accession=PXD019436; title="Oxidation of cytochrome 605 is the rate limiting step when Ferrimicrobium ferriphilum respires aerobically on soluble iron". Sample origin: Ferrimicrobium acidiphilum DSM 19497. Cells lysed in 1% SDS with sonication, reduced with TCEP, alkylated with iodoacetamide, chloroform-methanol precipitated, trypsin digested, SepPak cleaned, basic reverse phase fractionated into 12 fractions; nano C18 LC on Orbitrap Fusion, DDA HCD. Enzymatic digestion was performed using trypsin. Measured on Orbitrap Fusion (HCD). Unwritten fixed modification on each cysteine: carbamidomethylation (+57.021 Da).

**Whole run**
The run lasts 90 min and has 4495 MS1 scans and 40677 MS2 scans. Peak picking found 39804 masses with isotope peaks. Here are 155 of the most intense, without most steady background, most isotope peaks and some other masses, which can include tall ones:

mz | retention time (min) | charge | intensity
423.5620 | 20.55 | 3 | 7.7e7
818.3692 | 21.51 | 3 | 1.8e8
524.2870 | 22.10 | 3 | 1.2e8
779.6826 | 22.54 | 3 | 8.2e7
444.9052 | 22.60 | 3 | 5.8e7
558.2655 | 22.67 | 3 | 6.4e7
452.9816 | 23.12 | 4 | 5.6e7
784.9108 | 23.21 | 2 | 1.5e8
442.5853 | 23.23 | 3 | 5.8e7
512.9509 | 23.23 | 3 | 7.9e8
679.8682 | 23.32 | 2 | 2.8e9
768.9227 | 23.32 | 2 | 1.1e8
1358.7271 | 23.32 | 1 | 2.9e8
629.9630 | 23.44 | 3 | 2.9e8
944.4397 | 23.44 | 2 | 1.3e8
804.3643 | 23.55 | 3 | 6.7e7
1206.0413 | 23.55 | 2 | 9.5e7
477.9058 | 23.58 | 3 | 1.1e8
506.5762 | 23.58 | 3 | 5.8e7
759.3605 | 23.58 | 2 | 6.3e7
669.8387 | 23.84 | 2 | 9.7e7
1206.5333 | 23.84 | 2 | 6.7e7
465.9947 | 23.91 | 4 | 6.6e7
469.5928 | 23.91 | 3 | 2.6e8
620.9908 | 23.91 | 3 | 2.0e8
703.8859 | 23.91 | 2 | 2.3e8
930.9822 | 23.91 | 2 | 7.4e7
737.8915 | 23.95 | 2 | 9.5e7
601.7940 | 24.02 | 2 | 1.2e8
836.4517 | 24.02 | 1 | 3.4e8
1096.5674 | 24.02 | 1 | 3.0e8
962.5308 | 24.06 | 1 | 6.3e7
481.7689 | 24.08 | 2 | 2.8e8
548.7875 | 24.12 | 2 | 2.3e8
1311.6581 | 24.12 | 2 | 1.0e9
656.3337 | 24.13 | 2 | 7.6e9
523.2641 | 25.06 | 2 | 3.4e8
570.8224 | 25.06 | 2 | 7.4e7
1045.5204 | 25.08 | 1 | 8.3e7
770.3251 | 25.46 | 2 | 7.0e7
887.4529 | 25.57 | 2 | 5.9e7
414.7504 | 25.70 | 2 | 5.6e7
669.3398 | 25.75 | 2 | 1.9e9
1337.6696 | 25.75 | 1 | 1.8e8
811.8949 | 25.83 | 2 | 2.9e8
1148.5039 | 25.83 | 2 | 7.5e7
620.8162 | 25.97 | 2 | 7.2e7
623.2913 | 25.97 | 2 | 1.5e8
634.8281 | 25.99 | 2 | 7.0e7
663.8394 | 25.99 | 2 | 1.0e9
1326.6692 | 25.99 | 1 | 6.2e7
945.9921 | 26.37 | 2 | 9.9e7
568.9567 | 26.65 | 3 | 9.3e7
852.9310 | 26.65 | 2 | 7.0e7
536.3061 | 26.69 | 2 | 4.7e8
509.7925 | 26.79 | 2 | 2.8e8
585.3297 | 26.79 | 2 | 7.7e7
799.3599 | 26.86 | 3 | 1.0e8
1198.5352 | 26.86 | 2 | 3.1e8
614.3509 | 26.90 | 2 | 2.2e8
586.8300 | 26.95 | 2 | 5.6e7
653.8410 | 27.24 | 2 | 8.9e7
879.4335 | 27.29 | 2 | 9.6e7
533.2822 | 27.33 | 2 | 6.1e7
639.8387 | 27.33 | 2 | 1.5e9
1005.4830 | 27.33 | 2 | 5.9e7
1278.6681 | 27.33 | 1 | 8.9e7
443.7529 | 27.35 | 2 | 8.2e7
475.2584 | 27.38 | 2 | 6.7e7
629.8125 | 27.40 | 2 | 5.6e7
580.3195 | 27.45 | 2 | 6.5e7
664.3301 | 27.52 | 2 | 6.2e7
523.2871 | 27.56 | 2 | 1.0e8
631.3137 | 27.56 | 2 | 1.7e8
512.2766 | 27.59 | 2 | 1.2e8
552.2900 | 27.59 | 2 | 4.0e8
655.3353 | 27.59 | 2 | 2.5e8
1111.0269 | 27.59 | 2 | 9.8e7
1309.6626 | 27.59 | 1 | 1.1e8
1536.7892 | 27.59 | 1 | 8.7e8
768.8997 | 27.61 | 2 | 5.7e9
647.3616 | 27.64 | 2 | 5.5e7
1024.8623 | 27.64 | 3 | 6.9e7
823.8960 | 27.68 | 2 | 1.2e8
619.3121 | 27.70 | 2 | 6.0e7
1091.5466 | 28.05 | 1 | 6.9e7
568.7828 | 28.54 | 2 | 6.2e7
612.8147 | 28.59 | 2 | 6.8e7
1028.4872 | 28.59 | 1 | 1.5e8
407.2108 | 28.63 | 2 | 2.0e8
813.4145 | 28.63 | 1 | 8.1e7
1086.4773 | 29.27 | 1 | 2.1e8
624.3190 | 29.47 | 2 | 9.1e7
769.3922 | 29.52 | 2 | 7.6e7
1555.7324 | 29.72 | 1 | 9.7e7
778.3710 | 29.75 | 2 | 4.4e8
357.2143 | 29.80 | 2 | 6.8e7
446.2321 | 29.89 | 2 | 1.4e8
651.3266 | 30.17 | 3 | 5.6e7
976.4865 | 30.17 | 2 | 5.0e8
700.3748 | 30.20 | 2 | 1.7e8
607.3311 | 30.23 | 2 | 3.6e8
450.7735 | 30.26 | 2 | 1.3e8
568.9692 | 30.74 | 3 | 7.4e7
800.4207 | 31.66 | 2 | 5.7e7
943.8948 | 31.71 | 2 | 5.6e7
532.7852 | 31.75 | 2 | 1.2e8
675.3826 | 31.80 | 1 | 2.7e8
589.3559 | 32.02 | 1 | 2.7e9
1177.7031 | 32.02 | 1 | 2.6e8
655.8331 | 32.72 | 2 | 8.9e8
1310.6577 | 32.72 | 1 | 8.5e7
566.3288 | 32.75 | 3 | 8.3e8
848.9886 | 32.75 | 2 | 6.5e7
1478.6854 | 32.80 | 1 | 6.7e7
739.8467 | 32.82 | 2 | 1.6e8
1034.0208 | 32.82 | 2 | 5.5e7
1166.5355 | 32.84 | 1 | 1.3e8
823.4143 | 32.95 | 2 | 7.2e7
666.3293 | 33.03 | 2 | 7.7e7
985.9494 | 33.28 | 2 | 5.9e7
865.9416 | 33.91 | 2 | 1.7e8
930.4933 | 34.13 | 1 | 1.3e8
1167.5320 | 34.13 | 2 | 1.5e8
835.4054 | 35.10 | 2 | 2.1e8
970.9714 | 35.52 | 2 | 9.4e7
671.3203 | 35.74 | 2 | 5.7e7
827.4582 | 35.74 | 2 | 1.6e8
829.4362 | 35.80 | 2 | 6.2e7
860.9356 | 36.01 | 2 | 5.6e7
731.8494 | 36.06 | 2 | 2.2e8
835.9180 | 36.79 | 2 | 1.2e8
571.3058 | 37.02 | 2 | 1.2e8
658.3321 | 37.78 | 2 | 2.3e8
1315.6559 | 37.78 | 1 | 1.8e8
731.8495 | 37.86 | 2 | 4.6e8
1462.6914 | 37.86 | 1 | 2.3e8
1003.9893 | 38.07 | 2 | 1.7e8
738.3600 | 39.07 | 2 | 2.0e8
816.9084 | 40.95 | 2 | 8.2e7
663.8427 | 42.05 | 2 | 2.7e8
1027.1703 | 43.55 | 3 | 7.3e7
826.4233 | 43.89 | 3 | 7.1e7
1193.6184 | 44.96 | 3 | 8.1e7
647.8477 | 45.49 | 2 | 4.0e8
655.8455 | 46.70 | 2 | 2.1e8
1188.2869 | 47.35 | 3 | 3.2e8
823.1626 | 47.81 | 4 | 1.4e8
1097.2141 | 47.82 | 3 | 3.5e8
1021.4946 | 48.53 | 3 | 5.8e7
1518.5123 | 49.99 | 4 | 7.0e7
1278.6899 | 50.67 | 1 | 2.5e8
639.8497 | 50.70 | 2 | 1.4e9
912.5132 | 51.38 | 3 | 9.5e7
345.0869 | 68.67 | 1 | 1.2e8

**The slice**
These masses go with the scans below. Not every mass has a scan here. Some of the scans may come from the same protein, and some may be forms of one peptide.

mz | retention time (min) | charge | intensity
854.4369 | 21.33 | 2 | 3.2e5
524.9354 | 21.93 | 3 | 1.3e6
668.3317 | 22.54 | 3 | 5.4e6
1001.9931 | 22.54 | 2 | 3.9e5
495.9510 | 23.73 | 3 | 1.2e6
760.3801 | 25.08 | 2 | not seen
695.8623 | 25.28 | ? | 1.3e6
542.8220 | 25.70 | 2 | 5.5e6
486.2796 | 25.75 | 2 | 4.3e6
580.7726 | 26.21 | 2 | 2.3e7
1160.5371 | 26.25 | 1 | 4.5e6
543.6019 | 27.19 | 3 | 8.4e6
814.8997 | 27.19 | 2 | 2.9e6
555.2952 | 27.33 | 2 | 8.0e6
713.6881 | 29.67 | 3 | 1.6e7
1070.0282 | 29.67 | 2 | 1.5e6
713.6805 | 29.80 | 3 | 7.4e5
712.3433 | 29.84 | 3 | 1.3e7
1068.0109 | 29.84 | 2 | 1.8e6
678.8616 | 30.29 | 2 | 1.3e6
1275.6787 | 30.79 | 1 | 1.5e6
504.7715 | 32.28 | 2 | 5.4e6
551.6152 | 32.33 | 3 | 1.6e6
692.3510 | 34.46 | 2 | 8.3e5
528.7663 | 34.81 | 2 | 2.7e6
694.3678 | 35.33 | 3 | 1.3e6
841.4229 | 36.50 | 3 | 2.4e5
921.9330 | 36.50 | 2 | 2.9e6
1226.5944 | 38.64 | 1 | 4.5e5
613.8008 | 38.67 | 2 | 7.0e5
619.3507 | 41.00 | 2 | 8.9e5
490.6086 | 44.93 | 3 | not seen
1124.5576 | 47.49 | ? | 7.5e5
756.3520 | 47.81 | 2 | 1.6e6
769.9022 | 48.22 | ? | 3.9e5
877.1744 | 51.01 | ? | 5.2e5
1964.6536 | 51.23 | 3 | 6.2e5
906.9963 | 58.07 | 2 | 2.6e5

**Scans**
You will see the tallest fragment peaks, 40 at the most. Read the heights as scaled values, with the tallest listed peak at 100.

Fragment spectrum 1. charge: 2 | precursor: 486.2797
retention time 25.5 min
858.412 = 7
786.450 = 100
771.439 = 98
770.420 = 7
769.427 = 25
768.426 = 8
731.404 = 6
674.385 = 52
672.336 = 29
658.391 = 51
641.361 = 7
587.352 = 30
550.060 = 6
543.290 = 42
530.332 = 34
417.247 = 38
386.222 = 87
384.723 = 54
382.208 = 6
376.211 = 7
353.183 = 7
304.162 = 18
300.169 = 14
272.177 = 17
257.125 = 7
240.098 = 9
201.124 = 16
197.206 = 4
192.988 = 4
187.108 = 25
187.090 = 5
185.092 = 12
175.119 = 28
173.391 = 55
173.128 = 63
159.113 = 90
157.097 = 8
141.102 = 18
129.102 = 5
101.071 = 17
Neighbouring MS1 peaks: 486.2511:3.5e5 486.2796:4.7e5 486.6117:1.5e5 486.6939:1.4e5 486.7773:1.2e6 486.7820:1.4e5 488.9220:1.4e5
ID: TVPSGILER
Estimated confidence: firm
Other candidates: none close
Peak labels: 157.097 int PS-CO | 173.128 a2+ | 175.119 y1+ | 185.092 int PS | 201.124 b2+ | 304.162 y2+ | 386.222 y7++ | 417.247 y3+ | 530.332 y4+ | 587.352 y5+ | 674.385 y6+ | 771.439 y7+

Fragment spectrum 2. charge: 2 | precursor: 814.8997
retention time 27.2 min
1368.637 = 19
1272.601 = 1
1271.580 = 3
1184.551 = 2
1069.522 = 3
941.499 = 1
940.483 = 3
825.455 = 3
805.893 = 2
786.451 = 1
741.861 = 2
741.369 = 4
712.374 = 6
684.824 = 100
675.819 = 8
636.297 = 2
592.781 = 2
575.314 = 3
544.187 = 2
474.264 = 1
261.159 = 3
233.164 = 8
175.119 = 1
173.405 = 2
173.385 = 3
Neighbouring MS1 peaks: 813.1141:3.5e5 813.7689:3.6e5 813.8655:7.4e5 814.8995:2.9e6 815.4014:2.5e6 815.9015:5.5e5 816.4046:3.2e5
ID: FLPSDEDIHTAVER
Estimated confidence: firm
Other candidates: none close
Peak labels: 175.119 y1+ | 233.164 a2+ | 261.159 b2+ | 474.264 y4+ | 544.187 int PSDED | 575.314 y5+ | 592.781 y10++ | 636.297 y11++ | 675.819 y12-H2O++ | 684.824 y12++ | 712.374 y6+ | 741.369 y13++ | 805.893 parent-H2O++ | 825.455 y7+ | 940.483 y8+ | 1069.522 y9+ | 1184.551 y10+ | 1271.580 y11+ | 1368.637 y12+

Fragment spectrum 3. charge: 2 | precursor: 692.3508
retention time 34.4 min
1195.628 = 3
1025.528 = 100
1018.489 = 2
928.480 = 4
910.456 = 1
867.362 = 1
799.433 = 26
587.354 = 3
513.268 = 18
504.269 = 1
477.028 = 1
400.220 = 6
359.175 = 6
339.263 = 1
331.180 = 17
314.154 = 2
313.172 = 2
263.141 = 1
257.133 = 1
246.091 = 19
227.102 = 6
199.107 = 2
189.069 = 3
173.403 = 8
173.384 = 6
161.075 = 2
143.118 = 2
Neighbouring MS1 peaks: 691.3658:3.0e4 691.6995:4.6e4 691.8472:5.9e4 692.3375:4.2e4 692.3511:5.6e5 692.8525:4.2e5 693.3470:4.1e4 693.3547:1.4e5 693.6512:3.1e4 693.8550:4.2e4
ID: GMGLPEPDVEALR
Estimated confidence: firm
Other candidates: none close
Peak labels: 161.075 a2+ | 189.069 b2+ | 199.107 int PE-CO | 227.102 int PE | 246.091 b3+ | 331.180 a4+ | 359.175 b4+ | 400.220 y7++ | 504.269 y9-H2O++ | 513.268 y9++ | 587.354 y5+ | 799.433 y7+ | 910.456 y8-H2O+ | 928.480 y8+ | 1025.528 y9+ | 1195.628 y11+

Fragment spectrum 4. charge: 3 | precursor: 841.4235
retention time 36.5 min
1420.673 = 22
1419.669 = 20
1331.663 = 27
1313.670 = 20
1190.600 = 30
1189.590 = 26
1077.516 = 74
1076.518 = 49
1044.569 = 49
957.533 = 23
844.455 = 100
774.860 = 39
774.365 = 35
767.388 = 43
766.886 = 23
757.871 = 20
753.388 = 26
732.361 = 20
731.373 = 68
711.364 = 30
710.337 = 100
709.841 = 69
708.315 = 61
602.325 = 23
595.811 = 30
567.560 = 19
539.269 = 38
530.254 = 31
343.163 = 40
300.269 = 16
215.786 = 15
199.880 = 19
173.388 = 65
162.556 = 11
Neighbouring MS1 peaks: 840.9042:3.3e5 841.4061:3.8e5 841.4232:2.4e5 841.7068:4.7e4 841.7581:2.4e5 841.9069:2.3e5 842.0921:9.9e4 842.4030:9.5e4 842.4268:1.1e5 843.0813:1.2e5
ID: ELVGAHPQLGEEAM[Oxidation]SLIEADAAVR
Estimated confidence: good
Other candidates: none close
Peak labels: 602.325 y6+ | 731.373 y7+ | 774.365 b15-H2O++ | 774.860 b15-NH3++ | 844.455 y8+ | 957.533 y9+ | 1044.569 y10+ | 1331.663 b13+

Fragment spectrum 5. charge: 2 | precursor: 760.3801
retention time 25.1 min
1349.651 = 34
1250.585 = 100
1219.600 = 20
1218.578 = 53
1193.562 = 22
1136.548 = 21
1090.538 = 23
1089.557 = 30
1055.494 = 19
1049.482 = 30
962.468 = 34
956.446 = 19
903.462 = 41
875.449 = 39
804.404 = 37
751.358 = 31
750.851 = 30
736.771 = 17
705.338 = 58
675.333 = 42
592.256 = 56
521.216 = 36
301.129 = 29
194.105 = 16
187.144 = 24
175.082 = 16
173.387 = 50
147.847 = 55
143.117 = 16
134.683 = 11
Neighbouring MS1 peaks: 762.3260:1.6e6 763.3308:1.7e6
ID: AVVGGSSSAVLAGECR
Estimated confidence: firm
Other candidates: none close
Peak labels: 143.117 a2+ | 521.216 y4+ | 592.256 y5+ | 675.333 y14++ | 705.338 y6+ | 804.404 y7+ | 875.449 y8+ | 962.468 y9+ | 1136.548 y11+ | 1193.562 y12+ | 1250.585 y13+ | 1349.651 y14+

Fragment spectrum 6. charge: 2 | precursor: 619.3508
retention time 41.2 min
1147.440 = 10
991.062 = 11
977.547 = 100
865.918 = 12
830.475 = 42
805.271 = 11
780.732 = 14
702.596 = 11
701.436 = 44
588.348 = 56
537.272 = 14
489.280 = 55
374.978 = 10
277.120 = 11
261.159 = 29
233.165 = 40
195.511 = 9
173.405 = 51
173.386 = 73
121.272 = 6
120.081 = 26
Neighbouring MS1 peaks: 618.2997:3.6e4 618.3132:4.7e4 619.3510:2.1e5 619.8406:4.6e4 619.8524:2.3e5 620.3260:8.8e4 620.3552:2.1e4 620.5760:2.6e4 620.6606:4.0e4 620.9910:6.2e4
ID: LFFELVGASVR
Estimated confidence: firm
Other candidates: none close
Peak labels: 120.081 imm F | 233.165 a2+ | 261.159 b2+ | 277.120 int FE | 489.280 y5+ | 537.272 b4+ | 588.348 y6+ | 701.436 y7+ | 830.475 y8+ | 977.547 y9+

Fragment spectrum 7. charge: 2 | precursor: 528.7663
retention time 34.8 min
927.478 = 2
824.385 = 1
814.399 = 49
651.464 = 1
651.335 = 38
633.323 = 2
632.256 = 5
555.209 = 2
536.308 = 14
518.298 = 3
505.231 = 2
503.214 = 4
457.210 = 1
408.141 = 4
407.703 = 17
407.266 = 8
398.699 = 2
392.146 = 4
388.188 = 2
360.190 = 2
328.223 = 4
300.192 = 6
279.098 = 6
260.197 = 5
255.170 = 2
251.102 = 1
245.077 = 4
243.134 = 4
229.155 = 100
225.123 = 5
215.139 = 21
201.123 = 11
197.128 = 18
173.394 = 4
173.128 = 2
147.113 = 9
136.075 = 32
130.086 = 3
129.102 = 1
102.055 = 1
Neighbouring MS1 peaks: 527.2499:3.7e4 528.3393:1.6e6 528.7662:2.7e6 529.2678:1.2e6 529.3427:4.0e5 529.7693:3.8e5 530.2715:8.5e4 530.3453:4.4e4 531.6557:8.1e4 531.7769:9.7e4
ID: ELYDEFLK
Estimated confidence: firm
Other candidates: none close
Peak labels: 102.055 a1+ | 129.102 y1-H2O+ | 130.086 y1-NH3+ | 136.075 imm Y | 147.113 y1+ | 215.139 a2+ | 225.123 b2-H2O+ | 243.134 b2+ | 245.077 int DE | 251.102 int YD-CO | 260.197 y2+ | 279.098 int YD | 388.188 b3-H2O+ | 392.146 int DEF | 398.699 y6-H2O++ | 407.266 y3+ | 407.703 y6++ | 408.141 int YDE | 503.214 b4-H2O+ | 505.231 int DEFL | 518.298 y4-H2O+ | 536.308 y4+ | 555.209 int YDEF | 632.256 b5-H2O+ | 633.323 y5-H2O+ | 651.335 y5+ | 814.399 y6+ | 927.478 y7+

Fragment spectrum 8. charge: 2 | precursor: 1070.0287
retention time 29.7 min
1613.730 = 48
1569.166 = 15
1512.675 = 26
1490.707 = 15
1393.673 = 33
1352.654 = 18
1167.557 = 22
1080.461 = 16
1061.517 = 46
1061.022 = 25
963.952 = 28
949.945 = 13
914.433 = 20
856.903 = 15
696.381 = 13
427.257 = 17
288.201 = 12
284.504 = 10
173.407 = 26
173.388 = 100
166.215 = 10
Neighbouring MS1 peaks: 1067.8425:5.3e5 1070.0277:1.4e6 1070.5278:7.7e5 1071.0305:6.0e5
ID: LVVDVTCNAVNEEHAAELR
Estimated confidence: firm
Other candidates: none close
Peak labels: 288.201 y2+ | 427.257 b4+ | 696.381 y6+ | 856.903 y15++ | 914.433 y16++ | 963.952 y17++ | 1061.022 parent-H2O++ | 1061.517 parent-NH3++ | 1167.557 y10+ | 1352.654 y12+ | 1512.675 y13+ | 1613.730 y14+

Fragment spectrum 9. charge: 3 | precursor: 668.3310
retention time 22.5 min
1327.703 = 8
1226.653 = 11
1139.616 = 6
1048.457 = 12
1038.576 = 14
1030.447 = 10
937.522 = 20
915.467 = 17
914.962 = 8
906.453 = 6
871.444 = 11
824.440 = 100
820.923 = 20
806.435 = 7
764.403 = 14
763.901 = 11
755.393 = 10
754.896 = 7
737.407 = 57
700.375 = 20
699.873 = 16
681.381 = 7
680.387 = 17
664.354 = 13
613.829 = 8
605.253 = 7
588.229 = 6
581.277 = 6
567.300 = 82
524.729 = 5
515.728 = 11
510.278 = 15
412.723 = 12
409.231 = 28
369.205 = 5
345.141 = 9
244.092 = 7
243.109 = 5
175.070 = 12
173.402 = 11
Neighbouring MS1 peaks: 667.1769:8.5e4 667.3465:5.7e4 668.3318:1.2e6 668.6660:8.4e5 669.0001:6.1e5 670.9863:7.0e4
ID: SSSTNQATSTTISGIGTPHR
Estimated confidence: firm
Other candidates: none close
Peak labels: 175.070 b2+ | 243.109 int NQ | 244.092 b3-H2O+ | 345.141 b4-H2O+ | 369.205 y7++ | 409.231 y3+ | 412.723 y8++ | 510.278 y4+ | 567.300 y5+ | 588.229 b6-NH3+ | 605.253 b6+ | 613.829 y12++ | 664.354 y13++ | 680.387 y6+ | 699.873 y14++ | 700.375 y14++ isotope | 737.407 y7+ | 754.896 y15-H2O++ | 755.393 y15-NH3++ | 763.901 y15++ | 764.403 y15++ isotope | 806.435 y8-H2O+ | 820.923 y16++ | 824.440 y8+ | 871.444 y17++ | 906.453 y18-NH3++ | 914.962 y18++ | 915.467 y18++ isotope | 937.522 y9+ | 1038.576 y10+ | 1048.457 b11-H2O+ | 1139.616 y11+ | 1226.653 y12+ | 1327.703 y13+

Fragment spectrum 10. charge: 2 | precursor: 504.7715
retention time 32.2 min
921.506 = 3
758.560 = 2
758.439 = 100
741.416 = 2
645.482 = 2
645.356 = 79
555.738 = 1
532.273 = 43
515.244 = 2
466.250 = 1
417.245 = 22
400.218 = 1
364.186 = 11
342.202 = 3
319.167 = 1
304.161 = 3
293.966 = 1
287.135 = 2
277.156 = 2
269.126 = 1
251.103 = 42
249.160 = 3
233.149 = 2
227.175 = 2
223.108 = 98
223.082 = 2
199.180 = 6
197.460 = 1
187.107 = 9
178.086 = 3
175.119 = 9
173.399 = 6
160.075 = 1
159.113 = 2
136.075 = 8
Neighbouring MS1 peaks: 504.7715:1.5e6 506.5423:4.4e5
ID: SYLLDIER
Estimated confidence: firm
Other candidates: none close
Peak labels: 136.075 imm Y | 175.119 y1+ | 199.180 int LL-CO | 223.108 a2+ | 227.175 int LL | 249.160 int YL-CO | 251.103 b2+ | 277.156 int YL | 287.135 y2-NH3+ | 304.161 y2+ | 342.202 int LLD | 364.186 b3+ | 400.218 y3-NH3+ | 417.245 y3+ | 515.244 y4-NH3+ | 532.273 y4+ | 645.356 y5+ | 741.416 y6-NH3+ | 758.439 y6+ | 921.506 y7+

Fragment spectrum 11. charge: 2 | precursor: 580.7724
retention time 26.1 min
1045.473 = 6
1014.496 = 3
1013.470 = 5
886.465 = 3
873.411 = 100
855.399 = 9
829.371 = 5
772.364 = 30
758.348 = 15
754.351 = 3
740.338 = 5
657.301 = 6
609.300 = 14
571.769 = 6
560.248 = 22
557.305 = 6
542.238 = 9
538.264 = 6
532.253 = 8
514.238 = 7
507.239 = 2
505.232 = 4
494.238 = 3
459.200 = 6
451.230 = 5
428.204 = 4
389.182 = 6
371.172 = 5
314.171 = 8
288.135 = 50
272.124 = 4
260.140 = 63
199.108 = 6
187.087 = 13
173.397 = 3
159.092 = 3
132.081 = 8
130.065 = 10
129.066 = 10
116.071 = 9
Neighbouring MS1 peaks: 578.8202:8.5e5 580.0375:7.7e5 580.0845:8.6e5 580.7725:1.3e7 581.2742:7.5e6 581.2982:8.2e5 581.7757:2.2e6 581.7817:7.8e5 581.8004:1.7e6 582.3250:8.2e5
ID: TWTYASHPTP
Estimated confidence: firm
Other candidates: none close
Peak labels: 116.071 y1+ | 159.092 imm W | 199.108 y2-H2O+ | 260.140 a2+ | 288.135 b2+ | 314.171 y3+ | 371.172 b3-H2O+ | 389.182 b3+ | 428.204 y8-H2O++ | 451.230 y4+ | 459.200 int YASH | 514.238 b9-H2O++ | 538.264 y5+ | 571.769 parent-H2O++ | 609.300 y6+ | 754.351 y7-H2O+ | 772.364 y7+ | 829.371 b7-H2O+ | 855.399 y8-H2O+ | 873.411 y8+ | 1045.473 b9+

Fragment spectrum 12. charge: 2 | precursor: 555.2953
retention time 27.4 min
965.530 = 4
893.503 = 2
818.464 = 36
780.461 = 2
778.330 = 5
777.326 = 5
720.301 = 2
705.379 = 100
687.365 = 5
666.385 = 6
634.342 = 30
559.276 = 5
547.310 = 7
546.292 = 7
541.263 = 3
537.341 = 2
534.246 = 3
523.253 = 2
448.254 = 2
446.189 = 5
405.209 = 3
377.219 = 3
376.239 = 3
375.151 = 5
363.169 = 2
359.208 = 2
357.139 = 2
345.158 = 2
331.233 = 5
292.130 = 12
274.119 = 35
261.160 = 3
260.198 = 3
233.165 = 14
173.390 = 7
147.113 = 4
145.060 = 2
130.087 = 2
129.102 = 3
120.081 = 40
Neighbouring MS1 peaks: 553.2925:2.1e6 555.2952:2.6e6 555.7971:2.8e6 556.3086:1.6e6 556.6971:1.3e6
ID: GSFIASSEALK
Estimated confidence: firm
Other candidates: none close
Peak labels: 120.081 imm F | 129.102 y1-H2O+ | 130.087 y1-NH3+ | 145.060 b2+ | 147.113 y1+ | 233.165 int FI-CO | 260.198 y2+ | 261.160 int FI | 274.119 b3-H2O+ | 292.130 b3+ | 331.233 y3+ | 375.151 int ASSE | 377.219 a4+ | 405.209 b4+ | 546.292 parent-H2O++ | 547.310 y5+ | 634.342 y6+ | 687.365 y7-H2O+ | 705.379 y7+ | 818.464 y8+ | 965.530 y9+

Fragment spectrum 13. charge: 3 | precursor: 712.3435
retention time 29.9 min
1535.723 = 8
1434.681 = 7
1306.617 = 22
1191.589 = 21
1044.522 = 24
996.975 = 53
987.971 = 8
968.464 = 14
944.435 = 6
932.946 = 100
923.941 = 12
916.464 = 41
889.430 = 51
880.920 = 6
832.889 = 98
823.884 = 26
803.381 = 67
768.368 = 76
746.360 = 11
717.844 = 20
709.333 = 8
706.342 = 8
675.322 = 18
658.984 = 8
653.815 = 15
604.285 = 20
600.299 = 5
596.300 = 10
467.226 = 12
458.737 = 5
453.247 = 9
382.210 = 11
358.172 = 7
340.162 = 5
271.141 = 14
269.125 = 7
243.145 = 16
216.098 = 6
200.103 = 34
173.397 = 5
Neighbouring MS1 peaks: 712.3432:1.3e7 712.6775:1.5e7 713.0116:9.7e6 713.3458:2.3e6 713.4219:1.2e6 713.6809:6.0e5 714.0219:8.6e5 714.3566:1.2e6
ID: AAGASLETQDFQLGAAHYER
Estimated confidence: firm
Other candidates: none close
Peak labels: 200.103 b3+ | 216.098 int GAS | 243.145 a4+ | 271.141 b4+ | 340.162 b5-H2O+ | 358.172 b5+ | 453.247 b6-H2O+ | 458.737 y8++ | 467.226 y3+ | 596.300 y10++ | 600.299 b7+ | 604.285 y4+ | 653.815 y11++ | 675.322 y5+ | 706.342 parent-H2O+++ | 709.333 y12-NH3++ | 717.844 y12++ | 746.360 y6+ | 768.368 y13++ | 803.381 y7+ | 823.884 y14-H2O++ | 832.889 y14++ | 880.920 y15-NH3++ | 889.430 y15++ | 916.464 y8+ | 923.941 y16-H2O++ | 932.946 y16++ | 944.435 b10+ | 968.464 y17++ | 987.971 y18-H2O++ | 996.975 y18++ | 1044.522 y9+ | 1191.589 y10+ | 1306.617 y11+ | 1434.681 y12+ | 1535.723 y13+

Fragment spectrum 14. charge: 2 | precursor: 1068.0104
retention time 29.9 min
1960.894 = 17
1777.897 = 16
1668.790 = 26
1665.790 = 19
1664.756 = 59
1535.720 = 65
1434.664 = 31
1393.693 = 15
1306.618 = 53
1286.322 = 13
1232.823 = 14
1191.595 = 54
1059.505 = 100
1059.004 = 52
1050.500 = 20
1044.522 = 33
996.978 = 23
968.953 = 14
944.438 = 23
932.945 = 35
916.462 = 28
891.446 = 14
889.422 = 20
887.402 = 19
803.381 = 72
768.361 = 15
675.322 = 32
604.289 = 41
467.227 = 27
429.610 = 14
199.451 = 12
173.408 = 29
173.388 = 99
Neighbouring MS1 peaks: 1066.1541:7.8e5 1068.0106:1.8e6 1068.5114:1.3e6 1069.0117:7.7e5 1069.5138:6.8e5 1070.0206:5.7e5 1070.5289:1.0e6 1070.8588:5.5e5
Same neutral mass as scan 13, in a different charge state and at about the same time. The peaks in common include scan 13's y10+, y11+, y12+, y13+, y13++, y15++, y16++ and y18++.
ID: AAGASLETQDFQLGAAHYER
Estimated confidence: firm
Other candidates: none close
Peak labels: 467.227 y3+ | 604.289 y4+ | 675.322 y5+ | 768.361 y13++ | 803.381 y7+ | 889.422 y15++ | 916.462 y8+ | 932.945 y16++ | 944.438 b10+ | 996.978 y18++ | 1044.522 y9+ | 1059.004 parent-H2O++ | 1059.505 parent-NH3++ | 1191.595 y10+ | 1306.618 y11+ | 1434.664 y12+ | 1535.720 y13+ | 1664.756 y14+ | 1668.790 b17+ | 1960.894 b19+

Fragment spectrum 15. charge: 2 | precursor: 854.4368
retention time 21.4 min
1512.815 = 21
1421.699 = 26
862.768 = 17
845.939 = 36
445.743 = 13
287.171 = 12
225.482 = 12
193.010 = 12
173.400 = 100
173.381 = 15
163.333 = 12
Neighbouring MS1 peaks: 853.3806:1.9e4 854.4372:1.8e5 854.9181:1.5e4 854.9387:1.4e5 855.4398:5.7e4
ID: KGTPYEVATQGSVNTR
Estimated confidence: tentative
Other candidates: none close
Peak labels: 287.171 b3+ | 845.939 parent-NH3++ | 1421.699 y13+

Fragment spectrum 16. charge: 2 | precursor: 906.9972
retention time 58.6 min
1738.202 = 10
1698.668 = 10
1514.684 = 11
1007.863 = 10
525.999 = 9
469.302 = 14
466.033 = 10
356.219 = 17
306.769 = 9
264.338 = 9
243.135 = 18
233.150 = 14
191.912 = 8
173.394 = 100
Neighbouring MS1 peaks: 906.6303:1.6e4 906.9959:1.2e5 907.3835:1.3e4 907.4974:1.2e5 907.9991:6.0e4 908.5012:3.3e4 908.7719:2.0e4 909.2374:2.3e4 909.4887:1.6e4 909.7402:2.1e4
ID: unknown

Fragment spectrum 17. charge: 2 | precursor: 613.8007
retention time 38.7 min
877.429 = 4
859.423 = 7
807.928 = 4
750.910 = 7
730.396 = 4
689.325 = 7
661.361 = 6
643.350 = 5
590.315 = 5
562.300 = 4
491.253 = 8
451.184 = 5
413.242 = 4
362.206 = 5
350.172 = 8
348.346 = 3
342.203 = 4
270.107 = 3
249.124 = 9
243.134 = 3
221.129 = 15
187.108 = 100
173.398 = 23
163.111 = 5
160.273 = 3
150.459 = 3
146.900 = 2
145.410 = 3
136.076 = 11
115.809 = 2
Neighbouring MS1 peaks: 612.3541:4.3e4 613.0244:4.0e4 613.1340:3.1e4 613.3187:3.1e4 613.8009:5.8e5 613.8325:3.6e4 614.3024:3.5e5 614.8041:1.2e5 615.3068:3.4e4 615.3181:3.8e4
ID: TFLEVASEYPA
Estimated confidence: firm
Other candidates: none close
Peak labels: 136.076 imm Y | 187.108 y2+ | 221.129 a2+ | 243.134 int LE | 249.124 b2+ | 342.203 int LEV | 350.172 y3+ | 362.206 b3+ | 413.242 int LEVA | 451.184 int ASEY | 491.253 b4+ | 590.315 b5+ | 643.350 b6-H2O+ | 661.361 b6+ | 859.423 b8-H2O+ | 877.429 b8+

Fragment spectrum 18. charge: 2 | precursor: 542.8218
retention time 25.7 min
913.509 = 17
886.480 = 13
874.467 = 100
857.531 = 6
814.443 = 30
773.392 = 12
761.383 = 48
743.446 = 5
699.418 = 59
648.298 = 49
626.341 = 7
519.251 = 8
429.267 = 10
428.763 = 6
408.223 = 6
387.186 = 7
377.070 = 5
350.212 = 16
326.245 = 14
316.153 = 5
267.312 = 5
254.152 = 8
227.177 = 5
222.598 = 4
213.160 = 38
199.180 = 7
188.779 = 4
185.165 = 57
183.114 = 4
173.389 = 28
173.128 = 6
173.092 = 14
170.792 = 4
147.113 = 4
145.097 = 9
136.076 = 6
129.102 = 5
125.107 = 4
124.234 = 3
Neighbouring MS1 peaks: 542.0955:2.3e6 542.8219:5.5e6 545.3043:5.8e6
ID: none found

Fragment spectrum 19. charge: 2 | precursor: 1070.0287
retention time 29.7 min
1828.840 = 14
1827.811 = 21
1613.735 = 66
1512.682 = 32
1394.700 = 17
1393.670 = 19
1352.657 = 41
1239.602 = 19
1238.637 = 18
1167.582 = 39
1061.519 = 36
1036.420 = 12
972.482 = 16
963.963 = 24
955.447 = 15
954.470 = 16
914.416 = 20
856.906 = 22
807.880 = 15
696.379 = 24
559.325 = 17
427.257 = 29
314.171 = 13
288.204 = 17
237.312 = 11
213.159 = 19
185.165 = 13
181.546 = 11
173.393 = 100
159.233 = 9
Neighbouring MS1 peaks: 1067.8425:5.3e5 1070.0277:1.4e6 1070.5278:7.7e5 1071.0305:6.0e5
Same precursor as scan 8 and at about the same time. The peaks in common include scan 8's y6+, y10+, y12+, y13+, y14+, y15++, y16++ and y17++.
ID: LVVDVTCNAVNEEHAAELR
Estimated confidence: firm
Other candidates: none close
Peak labels: 185.165 a2+ | 213.159 b2+ | 288.204 y2+ | 314.171 int VVD | 427.257 b4+ | 559.325 y5+ | 696.379 y6+ | 856.906 y15++ | 914.416 y16++ | 954.470 y8+ | 955.447 b9-NH3+ | 963.963 y17++ | 972.482 b9+ | 1061.519 parent-NH3++ | 1167.582 y10+ | 1238.637 y11+ | 1352.657 y12+ | 1512.682 y13+ | 1613.735 y14+ | 1827.811 y16+

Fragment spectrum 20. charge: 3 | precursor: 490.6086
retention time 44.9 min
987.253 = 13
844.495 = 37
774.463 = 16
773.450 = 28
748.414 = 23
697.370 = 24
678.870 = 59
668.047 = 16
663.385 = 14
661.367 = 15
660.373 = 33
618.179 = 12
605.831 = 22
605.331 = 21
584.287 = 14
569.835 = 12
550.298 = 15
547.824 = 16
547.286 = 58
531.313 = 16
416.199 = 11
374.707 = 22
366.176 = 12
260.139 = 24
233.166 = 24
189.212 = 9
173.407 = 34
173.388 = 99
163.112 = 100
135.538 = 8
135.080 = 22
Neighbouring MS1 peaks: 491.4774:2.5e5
ID: LFDLHALLGSLDR
Estimated confidence: firm
Other candidates: none close
Peak labels: 233.166 a2+ | 366.176 int DLH | 547.286 y5+ | 547.824 y10++ | 605.331 y11++ | 605.831 y11++ isotope | 660.373 y6+ | 678.870 y12++ | 697.370 b6+ | 773.450 y7+ | 844.495 y8+

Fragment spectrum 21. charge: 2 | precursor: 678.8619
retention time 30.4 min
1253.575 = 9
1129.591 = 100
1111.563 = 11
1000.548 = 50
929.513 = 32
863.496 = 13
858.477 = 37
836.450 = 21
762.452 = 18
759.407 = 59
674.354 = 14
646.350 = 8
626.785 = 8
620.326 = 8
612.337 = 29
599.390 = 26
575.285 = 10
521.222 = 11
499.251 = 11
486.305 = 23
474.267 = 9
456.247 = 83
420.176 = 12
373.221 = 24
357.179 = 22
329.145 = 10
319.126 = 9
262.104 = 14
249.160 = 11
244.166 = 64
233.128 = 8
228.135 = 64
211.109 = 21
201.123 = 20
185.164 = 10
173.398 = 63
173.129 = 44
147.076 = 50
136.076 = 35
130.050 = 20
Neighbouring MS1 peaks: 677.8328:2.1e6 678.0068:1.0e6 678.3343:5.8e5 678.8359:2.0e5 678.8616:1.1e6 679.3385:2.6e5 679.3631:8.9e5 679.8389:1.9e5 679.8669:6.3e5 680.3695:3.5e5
ID: VQEAAVFGVPDPK
Estimated confidence: firm
Other candidates: none close
Peak labels: 211.109 b2-NH3+ | 228.135 b2+ | 244.166 y2+ | 329.145 int QEA | 357.179 b3+ | 456.247 y4+ | 499.251 b5+ | 612.337 y6+ | 620.326 y12-H2O++ | 759.407 y7+ | 858.477 y8+ | 929.513 y9+ | 1000.548 y10+ | 1129.591 y11+
Apparently also in the isolation window: VSVVHDDGTEETYLLPTR [z=3] - 373.221 y3+ | 486.305 y4+ | 599.390 y5+ | 762.452 y6+ | 863.496 y7+

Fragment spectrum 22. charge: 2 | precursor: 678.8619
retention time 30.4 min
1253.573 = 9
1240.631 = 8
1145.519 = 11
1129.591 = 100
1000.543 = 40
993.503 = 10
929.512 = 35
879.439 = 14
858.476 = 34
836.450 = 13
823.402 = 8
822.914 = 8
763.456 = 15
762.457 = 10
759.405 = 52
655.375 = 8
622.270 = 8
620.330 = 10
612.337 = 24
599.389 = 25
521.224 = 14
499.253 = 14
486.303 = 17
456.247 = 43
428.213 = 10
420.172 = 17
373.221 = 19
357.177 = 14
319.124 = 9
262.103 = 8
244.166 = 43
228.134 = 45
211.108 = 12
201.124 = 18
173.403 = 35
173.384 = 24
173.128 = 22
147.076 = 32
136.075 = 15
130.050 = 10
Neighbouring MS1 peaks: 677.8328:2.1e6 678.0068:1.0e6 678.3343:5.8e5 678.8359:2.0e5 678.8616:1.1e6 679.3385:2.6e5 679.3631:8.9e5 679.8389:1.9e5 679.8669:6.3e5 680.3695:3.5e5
Same precursor as scan 21 and at about the same time. Shared peaks include that scan's y2+, y4+, y6+, y7+, y8+, y9+, y10+ and y11+.
ID: VQEAAVFGVPDPK
Estimated confidence: firm
Other candidates: none close
Peak labels: 211.108 b2-NH3+ | 228.134 b2+ | 244.166 y2+ | 357.177 b3+ | 428.213 b4+ | 456.247 y4+ | 499.253 b5+ | 612.337 y6+ | 620.330 y12-H2O++ | 759.405 y7+ | 858.476 y8+ | 929.512 y9+ | 1000.543 y10+ | 1129.591 y11+ | 1240.631 y12-NH3+
Apparently also in the isolation window: VSVVHDDGTEETYLLPTR [z=3] - 373.221 y3+ | 486.303 y4+ | 599.389 y5+ | 762.457 y6+

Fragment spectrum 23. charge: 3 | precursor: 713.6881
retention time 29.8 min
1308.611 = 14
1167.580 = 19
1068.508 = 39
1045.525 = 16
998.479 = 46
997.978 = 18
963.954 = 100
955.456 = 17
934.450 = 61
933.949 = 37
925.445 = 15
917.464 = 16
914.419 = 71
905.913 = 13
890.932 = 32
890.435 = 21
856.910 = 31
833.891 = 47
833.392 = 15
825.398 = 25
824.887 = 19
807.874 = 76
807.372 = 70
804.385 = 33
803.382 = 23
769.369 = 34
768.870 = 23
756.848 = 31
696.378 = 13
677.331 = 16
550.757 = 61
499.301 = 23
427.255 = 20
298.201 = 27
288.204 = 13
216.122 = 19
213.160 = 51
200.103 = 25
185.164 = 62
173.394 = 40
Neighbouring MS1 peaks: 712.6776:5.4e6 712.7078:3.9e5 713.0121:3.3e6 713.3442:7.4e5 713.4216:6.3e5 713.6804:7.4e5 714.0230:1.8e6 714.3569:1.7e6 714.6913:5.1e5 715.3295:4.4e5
Same neutral mass as scan 8, at another charge and at about the same time. Recurring here: scan 8's b4+, y2+, y6+, y10+, y15++, y16++ and y17++.
ID: LVVDVTCNAVNEEHAAELR
Estimated confidence: firm
Other candidates: none close
Peak labels: 185.164 a2+ | 213.160 b2+ | 288.204 y2+ | 427.255 b4+ | 696.378 y6+ | 756.848 y13++ | 807.372 y14++ | 807.874 y14++ isotope | 856.910 y15++ | 905.913 y16-NH3++ | 914.419 y16++ | 955.456 b9-NH3+ | 963.954 y17++ | 1068.508 y9+ | 1167.580 y10+

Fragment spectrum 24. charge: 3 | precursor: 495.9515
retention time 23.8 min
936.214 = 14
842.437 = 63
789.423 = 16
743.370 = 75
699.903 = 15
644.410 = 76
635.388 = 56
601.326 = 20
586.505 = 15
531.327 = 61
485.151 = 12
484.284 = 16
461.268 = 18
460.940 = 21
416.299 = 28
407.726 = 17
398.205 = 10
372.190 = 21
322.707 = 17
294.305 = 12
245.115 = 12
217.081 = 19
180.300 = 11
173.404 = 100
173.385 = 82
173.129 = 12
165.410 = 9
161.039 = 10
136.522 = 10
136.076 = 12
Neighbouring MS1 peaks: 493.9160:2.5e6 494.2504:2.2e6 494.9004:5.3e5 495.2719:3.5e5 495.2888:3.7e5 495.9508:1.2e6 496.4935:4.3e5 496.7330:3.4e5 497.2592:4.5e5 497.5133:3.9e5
ID: SELRQEVIDLKR
Estimated confidence: firm
Other candidates: none close
Peak labels: 217.081 b2+ | 322.707 y5++ | 372.190 b6++ | 416.299 y3+ | 531.327 y4+ | 635.388 y10++ | 644.410 y5+ | 699.903 y11++ | 743.370 b6+ | 842.437 b7+

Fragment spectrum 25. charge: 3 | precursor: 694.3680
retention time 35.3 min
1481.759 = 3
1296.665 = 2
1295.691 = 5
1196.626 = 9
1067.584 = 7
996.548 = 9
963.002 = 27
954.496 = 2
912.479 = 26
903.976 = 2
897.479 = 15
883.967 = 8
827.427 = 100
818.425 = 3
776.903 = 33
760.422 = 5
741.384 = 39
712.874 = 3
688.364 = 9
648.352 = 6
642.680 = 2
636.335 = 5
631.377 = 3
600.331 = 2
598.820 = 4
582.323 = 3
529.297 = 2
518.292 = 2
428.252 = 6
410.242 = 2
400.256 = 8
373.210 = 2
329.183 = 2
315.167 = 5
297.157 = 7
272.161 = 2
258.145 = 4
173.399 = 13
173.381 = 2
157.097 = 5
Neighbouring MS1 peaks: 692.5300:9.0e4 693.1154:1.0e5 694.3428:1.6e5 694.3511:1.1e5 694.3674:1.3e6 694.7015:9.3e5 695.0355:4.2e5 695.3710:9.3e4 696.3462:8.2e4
ID: GVTGITAGEVEAVHEITLER
Estimated confidence: firm
Other candidates: none close
Peak labels: 157.097 b2+ | 258.145 b3+ | 272.161 int TGI | 297.157 b4-H2O+ | 315.167 b4+ | 373.210 int TGIT | 400.256 a5+ | 410.242 b5-H2O+ | 428.252 b5+ | 518.292 y4+ | 529.297 b6+ | 582.323 b7-H2O+ | 598.820 y10++ | 600.331 b7+ | 631.377 y5+ | 648.352 y11++ | 688.364 parent-H2O+++ | 712.874 y12++ | 741.384 y13++ | 760.422 y6+ | 776.903 y14++ | 818.425 y15-H2O++ | 827.427 y15++ | 883.967 y16++ | 897.479 y7+ | 912.479 y17++ | 954.496 y18-NH3++ | 963.002 y18++ | 996.548 y8+ | 1067.584 y9+ | 1196.626 y10+ | 1295.691 y11+ | 1481.759 y13+

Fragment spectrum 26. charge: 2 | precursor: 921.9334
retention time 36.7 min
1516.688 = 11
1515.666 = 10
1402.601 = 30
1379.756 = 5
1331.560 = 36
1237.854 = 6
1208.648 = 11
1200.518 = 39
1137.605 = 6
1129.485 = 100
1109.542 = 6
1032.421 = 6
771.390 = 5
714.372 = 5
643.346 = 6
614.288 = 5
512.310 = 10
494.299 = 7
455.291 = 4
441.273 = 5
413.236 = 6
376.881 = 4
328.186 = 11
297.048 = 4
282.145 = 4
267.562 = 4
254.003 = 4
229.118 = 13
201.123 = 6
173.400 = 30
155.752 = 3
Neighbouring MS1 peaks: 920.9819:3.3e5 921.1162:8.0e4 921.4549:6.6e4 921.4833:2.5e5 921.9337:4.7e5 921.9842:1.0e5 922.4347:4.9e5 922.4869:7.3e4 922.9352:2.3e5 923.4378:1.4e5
ID: EVVLAMAPSSEDEYFR
Estimated confidence: firm
Other candidates: none close
Peak labels: 201.123 a2+ | 229.118 b2+ | 328.186 b3+ | 441.273 b4+ | 494.299 b5-H2O+ | 512.310 b5+ | 614.288 y4+ | 643.346 b6+ | 714.372 b7+ | 1032.421 y8+ | 1129.485 y9+ | 1200.518 y10+ | 1331.560 y11+ | 1402.601 y12+ | 1515.666 y13+

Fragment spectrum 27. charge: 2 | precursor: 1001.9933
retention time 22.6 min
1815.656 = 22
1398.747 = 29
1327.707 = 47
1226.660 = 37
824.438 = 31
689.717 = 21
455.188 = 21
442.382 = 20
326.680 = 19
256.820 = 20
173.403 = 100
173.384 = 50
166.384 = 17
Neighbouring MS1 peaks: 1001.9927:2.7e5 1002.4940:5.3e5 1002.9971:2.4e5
Same neutral mass as scan 9, at another charge and at about the same time. Recurring here: that scan's y8+, y12+ and y13+.
ID: SSSTNQATSTTISGIGTPHR
Estimated confidence: tentative
Other candidates: none close
Peak labels: 824.438 y8+ | 1226.660 y12+ | 1327.707 y13+ | 1398.747 y14+

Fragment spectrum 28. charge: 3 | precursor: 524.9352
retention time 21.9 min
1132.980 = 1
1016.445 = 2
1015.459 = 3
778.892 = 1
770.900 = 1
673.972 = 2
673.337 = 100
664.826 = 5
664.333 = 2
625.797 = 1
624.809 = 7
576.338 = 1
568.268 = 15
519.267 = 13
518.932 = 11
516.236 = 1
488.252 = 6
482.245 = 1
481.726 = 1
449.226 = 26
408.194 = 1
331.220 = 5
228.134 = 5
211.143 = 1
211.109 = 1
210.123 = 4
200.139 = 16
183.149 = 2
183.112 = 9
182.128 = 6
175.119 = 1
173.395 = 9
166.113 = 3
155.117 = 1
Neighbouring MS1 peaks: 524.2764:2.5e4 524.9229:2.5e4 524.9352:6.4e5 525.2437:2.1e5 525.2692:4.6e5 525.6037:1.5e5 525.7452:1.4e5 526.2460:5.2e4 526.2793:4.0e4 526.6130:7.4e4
ID: QVPLCGNSIGTDRR
Estimated confidence: good
Other candidates: none close
Peak labels: 166.113 y2++ | 175.119 y1+ | 183.149 int PL-CO | 200.139 a2+ | 210.123 b2-H2O+ | 211.109 b2-NH3+ | 211.143 int PL | 228.134 b2+ | 331.220 y2+ | 449.226 y12+++ | 488.252 y9++ | 518.932 parent-H2O+++ | 519.267 parent-H2O+++ isotope | 568.268 y10++ | 624.809 y11++ | 664.333 y12-H2O++ | 664.826 y12-NH3++ | 673.337 y12++

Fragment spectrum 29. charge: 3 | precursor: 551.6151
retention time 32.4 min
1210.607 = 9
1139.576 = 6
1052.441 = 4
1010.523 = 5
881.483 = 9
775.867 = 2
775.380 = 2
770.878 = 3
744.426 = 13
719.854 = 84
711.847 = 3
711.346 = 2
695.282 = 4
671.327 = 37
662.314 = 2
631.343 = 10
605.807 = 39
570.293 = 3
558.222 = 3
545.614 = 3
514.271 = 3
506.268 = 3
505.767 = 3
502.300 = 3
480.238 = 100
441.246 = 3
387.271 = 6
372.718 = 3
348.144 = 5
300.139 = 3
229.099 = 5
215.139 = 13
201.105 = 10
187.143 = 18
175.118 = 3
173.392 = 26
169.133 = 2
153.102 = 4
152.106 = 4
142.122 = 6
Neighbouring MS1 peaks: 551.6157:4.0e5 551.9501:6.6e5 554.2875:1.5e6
ID: LTPMAEEHLEDVLR
Estimated confidence: firm
Other candidates: none close
Peak labels: 175.118 y1+ | 187.143 a2+ | 201.105 int PM-CO | 215.139 b2+ | 229.099 int PM | 300.139 int PMA | 372.718 y6++ | 387.271 y3+ | 441.246 y7++ | 480.238 y12+++ | 502.300 y4+ | 505.767 y8++ | 506.268 y8++ isotope | 514.271 b5+ | 545.614 parent-H2O+++ | 558.222 int PMAEE | 570.293 y9++ | 605.807 y10++ | 631.343 y5+ | 662.314 y11-H2O++ | 671.327 y11++ | 695.282 int PMAEEH | 711.346 y12-NH3++ | 711.847 y12-NH3++ isotope | 719.854 y12++ | 744.426 y6+ | 881.483 y7+ | 1010.523 y8+ | 1139.576 y9+ | 1210.607 y10+

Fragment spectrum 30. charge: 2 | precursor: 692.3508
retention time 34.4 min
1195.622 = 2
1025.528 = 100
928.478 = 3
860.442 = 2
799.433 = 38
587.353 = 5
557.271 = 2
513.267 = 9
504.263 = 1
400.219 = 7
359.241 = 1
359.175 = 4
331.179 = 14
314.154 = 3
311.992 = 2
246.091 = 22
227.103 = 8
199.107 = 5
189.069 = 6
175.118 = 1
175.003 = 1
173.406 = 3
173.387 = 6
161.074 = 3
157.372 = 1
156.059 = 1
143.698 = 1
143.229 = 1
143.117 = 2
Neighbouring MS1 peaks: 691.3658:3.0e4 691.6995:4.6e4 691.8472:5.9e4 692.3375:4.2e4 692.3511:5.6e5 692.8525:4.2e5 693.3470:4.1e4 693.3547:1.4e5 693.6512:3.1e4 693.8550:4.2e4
The same precursor as scan 3 and at about the same time. Shared peaks include scan 3's b4+, y5+, y7+, y7++, y8+, y9+, y9++ and y11+.
ID: GMGLPEPDVEALR
Estimated confidence: firm
Other candidates: none close
Peak labels: 161.074 a2+ | 175.118 y1+ | 189.069 b2+ | 199.107 int PE-CO | 227.103 int PE | 246.091 b3+ | 331.179 a4+ | 359.175 b4+ | 359.241 y3+ | 400.219 y7++ | 504.263 y9-H2O++ | 513.267 y9++ | 587.353 y5+ | 799.433 y7+ | 928.478 y8+ | 1025.528 y9+ | 1195.622 y11+

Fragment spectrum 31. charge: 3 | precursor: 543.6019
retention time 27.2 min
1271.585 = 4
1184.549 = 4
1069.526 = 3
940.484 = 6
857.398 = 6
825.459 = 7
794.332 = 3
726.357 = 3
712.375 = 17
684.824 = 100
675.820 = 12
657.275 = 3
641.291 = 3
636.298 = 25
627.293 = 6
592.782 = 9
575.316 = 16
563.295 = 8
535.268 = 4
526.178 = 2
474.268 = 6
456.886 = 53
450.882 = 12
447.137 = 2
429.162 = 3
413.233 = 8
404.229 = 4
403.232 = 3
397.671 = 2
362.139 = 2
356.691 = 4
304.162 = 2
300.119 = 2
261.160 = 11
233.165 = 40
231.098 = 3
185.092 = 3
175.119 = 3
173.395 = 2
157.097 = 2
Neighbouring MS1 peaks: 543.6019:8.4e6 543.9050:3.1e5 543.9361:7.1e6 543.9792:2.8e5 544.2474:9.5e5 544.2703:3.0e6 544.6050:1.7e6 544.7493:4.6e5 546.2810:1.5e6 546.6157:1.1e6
Same neutral mass as scan 2, in a different charge state and at about the same time. Recurring here: scan 2's y7+, y8+, y9+, y10+, y10++, y11+, y11++ and y12++.
ID: FLPSDEDIHTAVER
Estimated confidence: firm
Other candidates: none close
Peak labels: 157.097 int PS-CO | 175.119 y1+ | 185.092 int PS | 233.165 a2+ | 261.160 b2+ | 300.119 int PSD | 304.162 y2+ | 356.691 y6++ | 403.232 y3+ | 404.229 y7-H2O++ | 413.233 y7++ | 429.162 int PSDE | 447.137 int SDED | 456.886 y12+++ | 474.268 y4+ | 535.268 y9++ | 575.316 y5+ | 592.782 y10++ | 627.293 y11-H2O++ | 636.298 y11++ | 657.275 int PSDEDI | 675.820 y12-H2O++ | 684.824 y12++ | 712.375 y6+ | 825.459 y7+ | 940.484 y8+ | 1069.526 y9+ | 1184.549 y10+ | 1271.585 y11+

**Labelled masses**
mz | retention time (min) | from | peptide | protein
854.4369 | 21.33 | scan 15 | KGTPYEVATQGSVNTR (uncertain) | leuB, if the peptide is right
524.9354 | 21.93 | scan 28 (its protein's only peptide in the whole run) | QVPLCGNSIGTDRR | orn (rests on one peptide)
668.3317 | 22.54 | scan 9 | SSSTNQATSTTISGIGTPHR | DUF4232 domain-containing protein (A0A0D8FWI2)
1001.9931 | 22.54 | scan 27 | SSSTNQATSTTISGIGTPHR (uncertain) | DUF4232 domain-containing protein (A0A0D8FWI2), if the peptide is right
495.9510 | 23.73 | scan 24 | SELRQEVIDLKR | DUF3501 family protein (A0A0D8FU05)
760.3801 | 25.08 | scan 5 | AVVGGSSSAVLAGECR | Ycf48-like protein (A0A0D8FRF0)
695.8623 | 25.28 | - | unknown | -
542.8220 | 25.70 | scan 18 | unknown | -
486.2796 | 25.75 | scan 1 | TVPSGILER | leuB
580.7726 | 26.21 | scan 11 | TWTYASHPTP | Ycf48-like protein (A0A0D8FRF0)
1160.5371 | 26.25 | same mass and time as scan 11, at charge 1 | TWTYASHPTP | Ycf48-like protein (A0A0D8FRF0)
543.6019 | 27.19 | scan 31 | FLPSDEDIHTAVER | argH
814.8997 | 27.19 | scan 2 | FLPSDEDIHTAVER | argH
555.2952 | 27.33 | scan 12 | GSFIASSEALK | LarA-like N-terminal domain-containing protein (A0A0D8FUL5)
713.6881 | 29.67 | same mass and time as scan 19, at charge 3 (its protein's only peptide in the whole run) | LVVDVTCNAVNEEHAAELR | NAD-dependent malic enzyme (A0A0D8FVY8) (rests on one peptide)
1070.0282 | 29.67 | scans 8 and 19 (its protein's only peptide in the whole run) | LVVDVTCNAVNEEHAAELR | NAD-dependent malic enzyme (A0A0D8FVY8) (rests on one peptide)
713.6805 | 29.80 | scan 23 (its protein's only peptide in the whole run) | LVVDVTCNAVNEEHAAELR | NAD-dependent malic enzyme (A0A0D8FVY8) (rests on one peptide)
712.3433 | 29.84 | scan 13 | AAGASLETQDFQLGAAHYER | leuB
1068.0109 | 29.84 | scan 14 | AAGASLETQDFQLGAAHYER | leuB
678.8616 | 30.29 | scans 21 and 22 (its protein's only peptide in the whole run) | VQEAAVFGVPDPK | lcfB3 (rests on one peptide)
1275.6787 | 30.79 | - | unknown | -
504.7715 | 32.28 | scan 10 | SYLLDIER | ethR
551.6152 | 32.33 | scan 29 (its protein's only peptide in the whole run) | LTPMAEEHLEDVLR | mshD1 (rests on one peptide)
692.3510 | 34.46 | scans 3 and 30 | GMGLPEPDVEALR | ilvE1
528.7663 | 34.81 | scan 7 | ELYDEFLK | kstR21
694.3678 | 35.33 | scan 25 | GVTGITAGEVEAVHEITLER | LarA-like N-terminal domain-containing protein (A0A0D8FUL5)
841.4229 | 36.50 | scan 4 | ELVGAHPQLGEEAM[Oxidation]SLIEADAAVR | argH
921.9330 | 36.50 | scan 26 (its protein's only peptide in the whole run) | EVVLAMAPSSEDEYFR | gatC (rests on one peptide)
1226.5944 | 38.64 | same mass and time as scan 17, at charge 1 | TFLEVASEYPA | leuB
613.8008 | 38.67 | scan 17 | TFLEVASEYPA | leuB
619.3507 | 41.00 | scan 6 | LFFELVGASVR | kstR21
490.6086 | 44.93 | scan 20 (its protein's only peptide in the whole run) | LFDLHALLGSLDR | Uncharacterized protein (A0A0D8FSL3) (rests on one peptide)
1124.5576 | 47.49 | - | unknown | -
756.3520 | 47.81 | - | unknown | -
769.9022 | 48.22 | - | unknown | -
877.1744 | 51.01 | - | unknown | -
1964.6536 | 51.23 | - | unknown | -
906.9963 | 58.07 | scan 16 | unknown | -

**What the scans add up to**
- Scans 1, 13, 14 and 17: 3 peptides of 3-isopropylmalate dehydrogenase (leuB, A0A0D8FWL2). These scans cover residues 27-46, 78-86 and 197-207 of its 339 residues. Scan 15 may belong here too.
- Scans 2, 4 and 31: 2 peptides of Argininosuccinate lyase (argH, A0A0D8FQB4). These scans cover residues 76-89 and 403-426 of its 466 residues.
- Scans 5 and 11: 2 peptides of Ycf48-like protein (hcf1363, A0A0D8FRF0). These scans cover residues 323-338 and 650-659 of its 659 residues.
- Scans 6 and 7: 2 peptides of HTH-type transcriptional repressor KstR2 (kstR21, A0A0D8FVG8). These scans cover residues 108-118 and 121-128 of its 210 residues.
- Scans 12 and 25: 2 peptides of LarA-like N-terminal domain-containing protein (FEAC_14380, A0A0D8FUL5). These scans cover residues 286-296 and 315-334 of its 528 residues.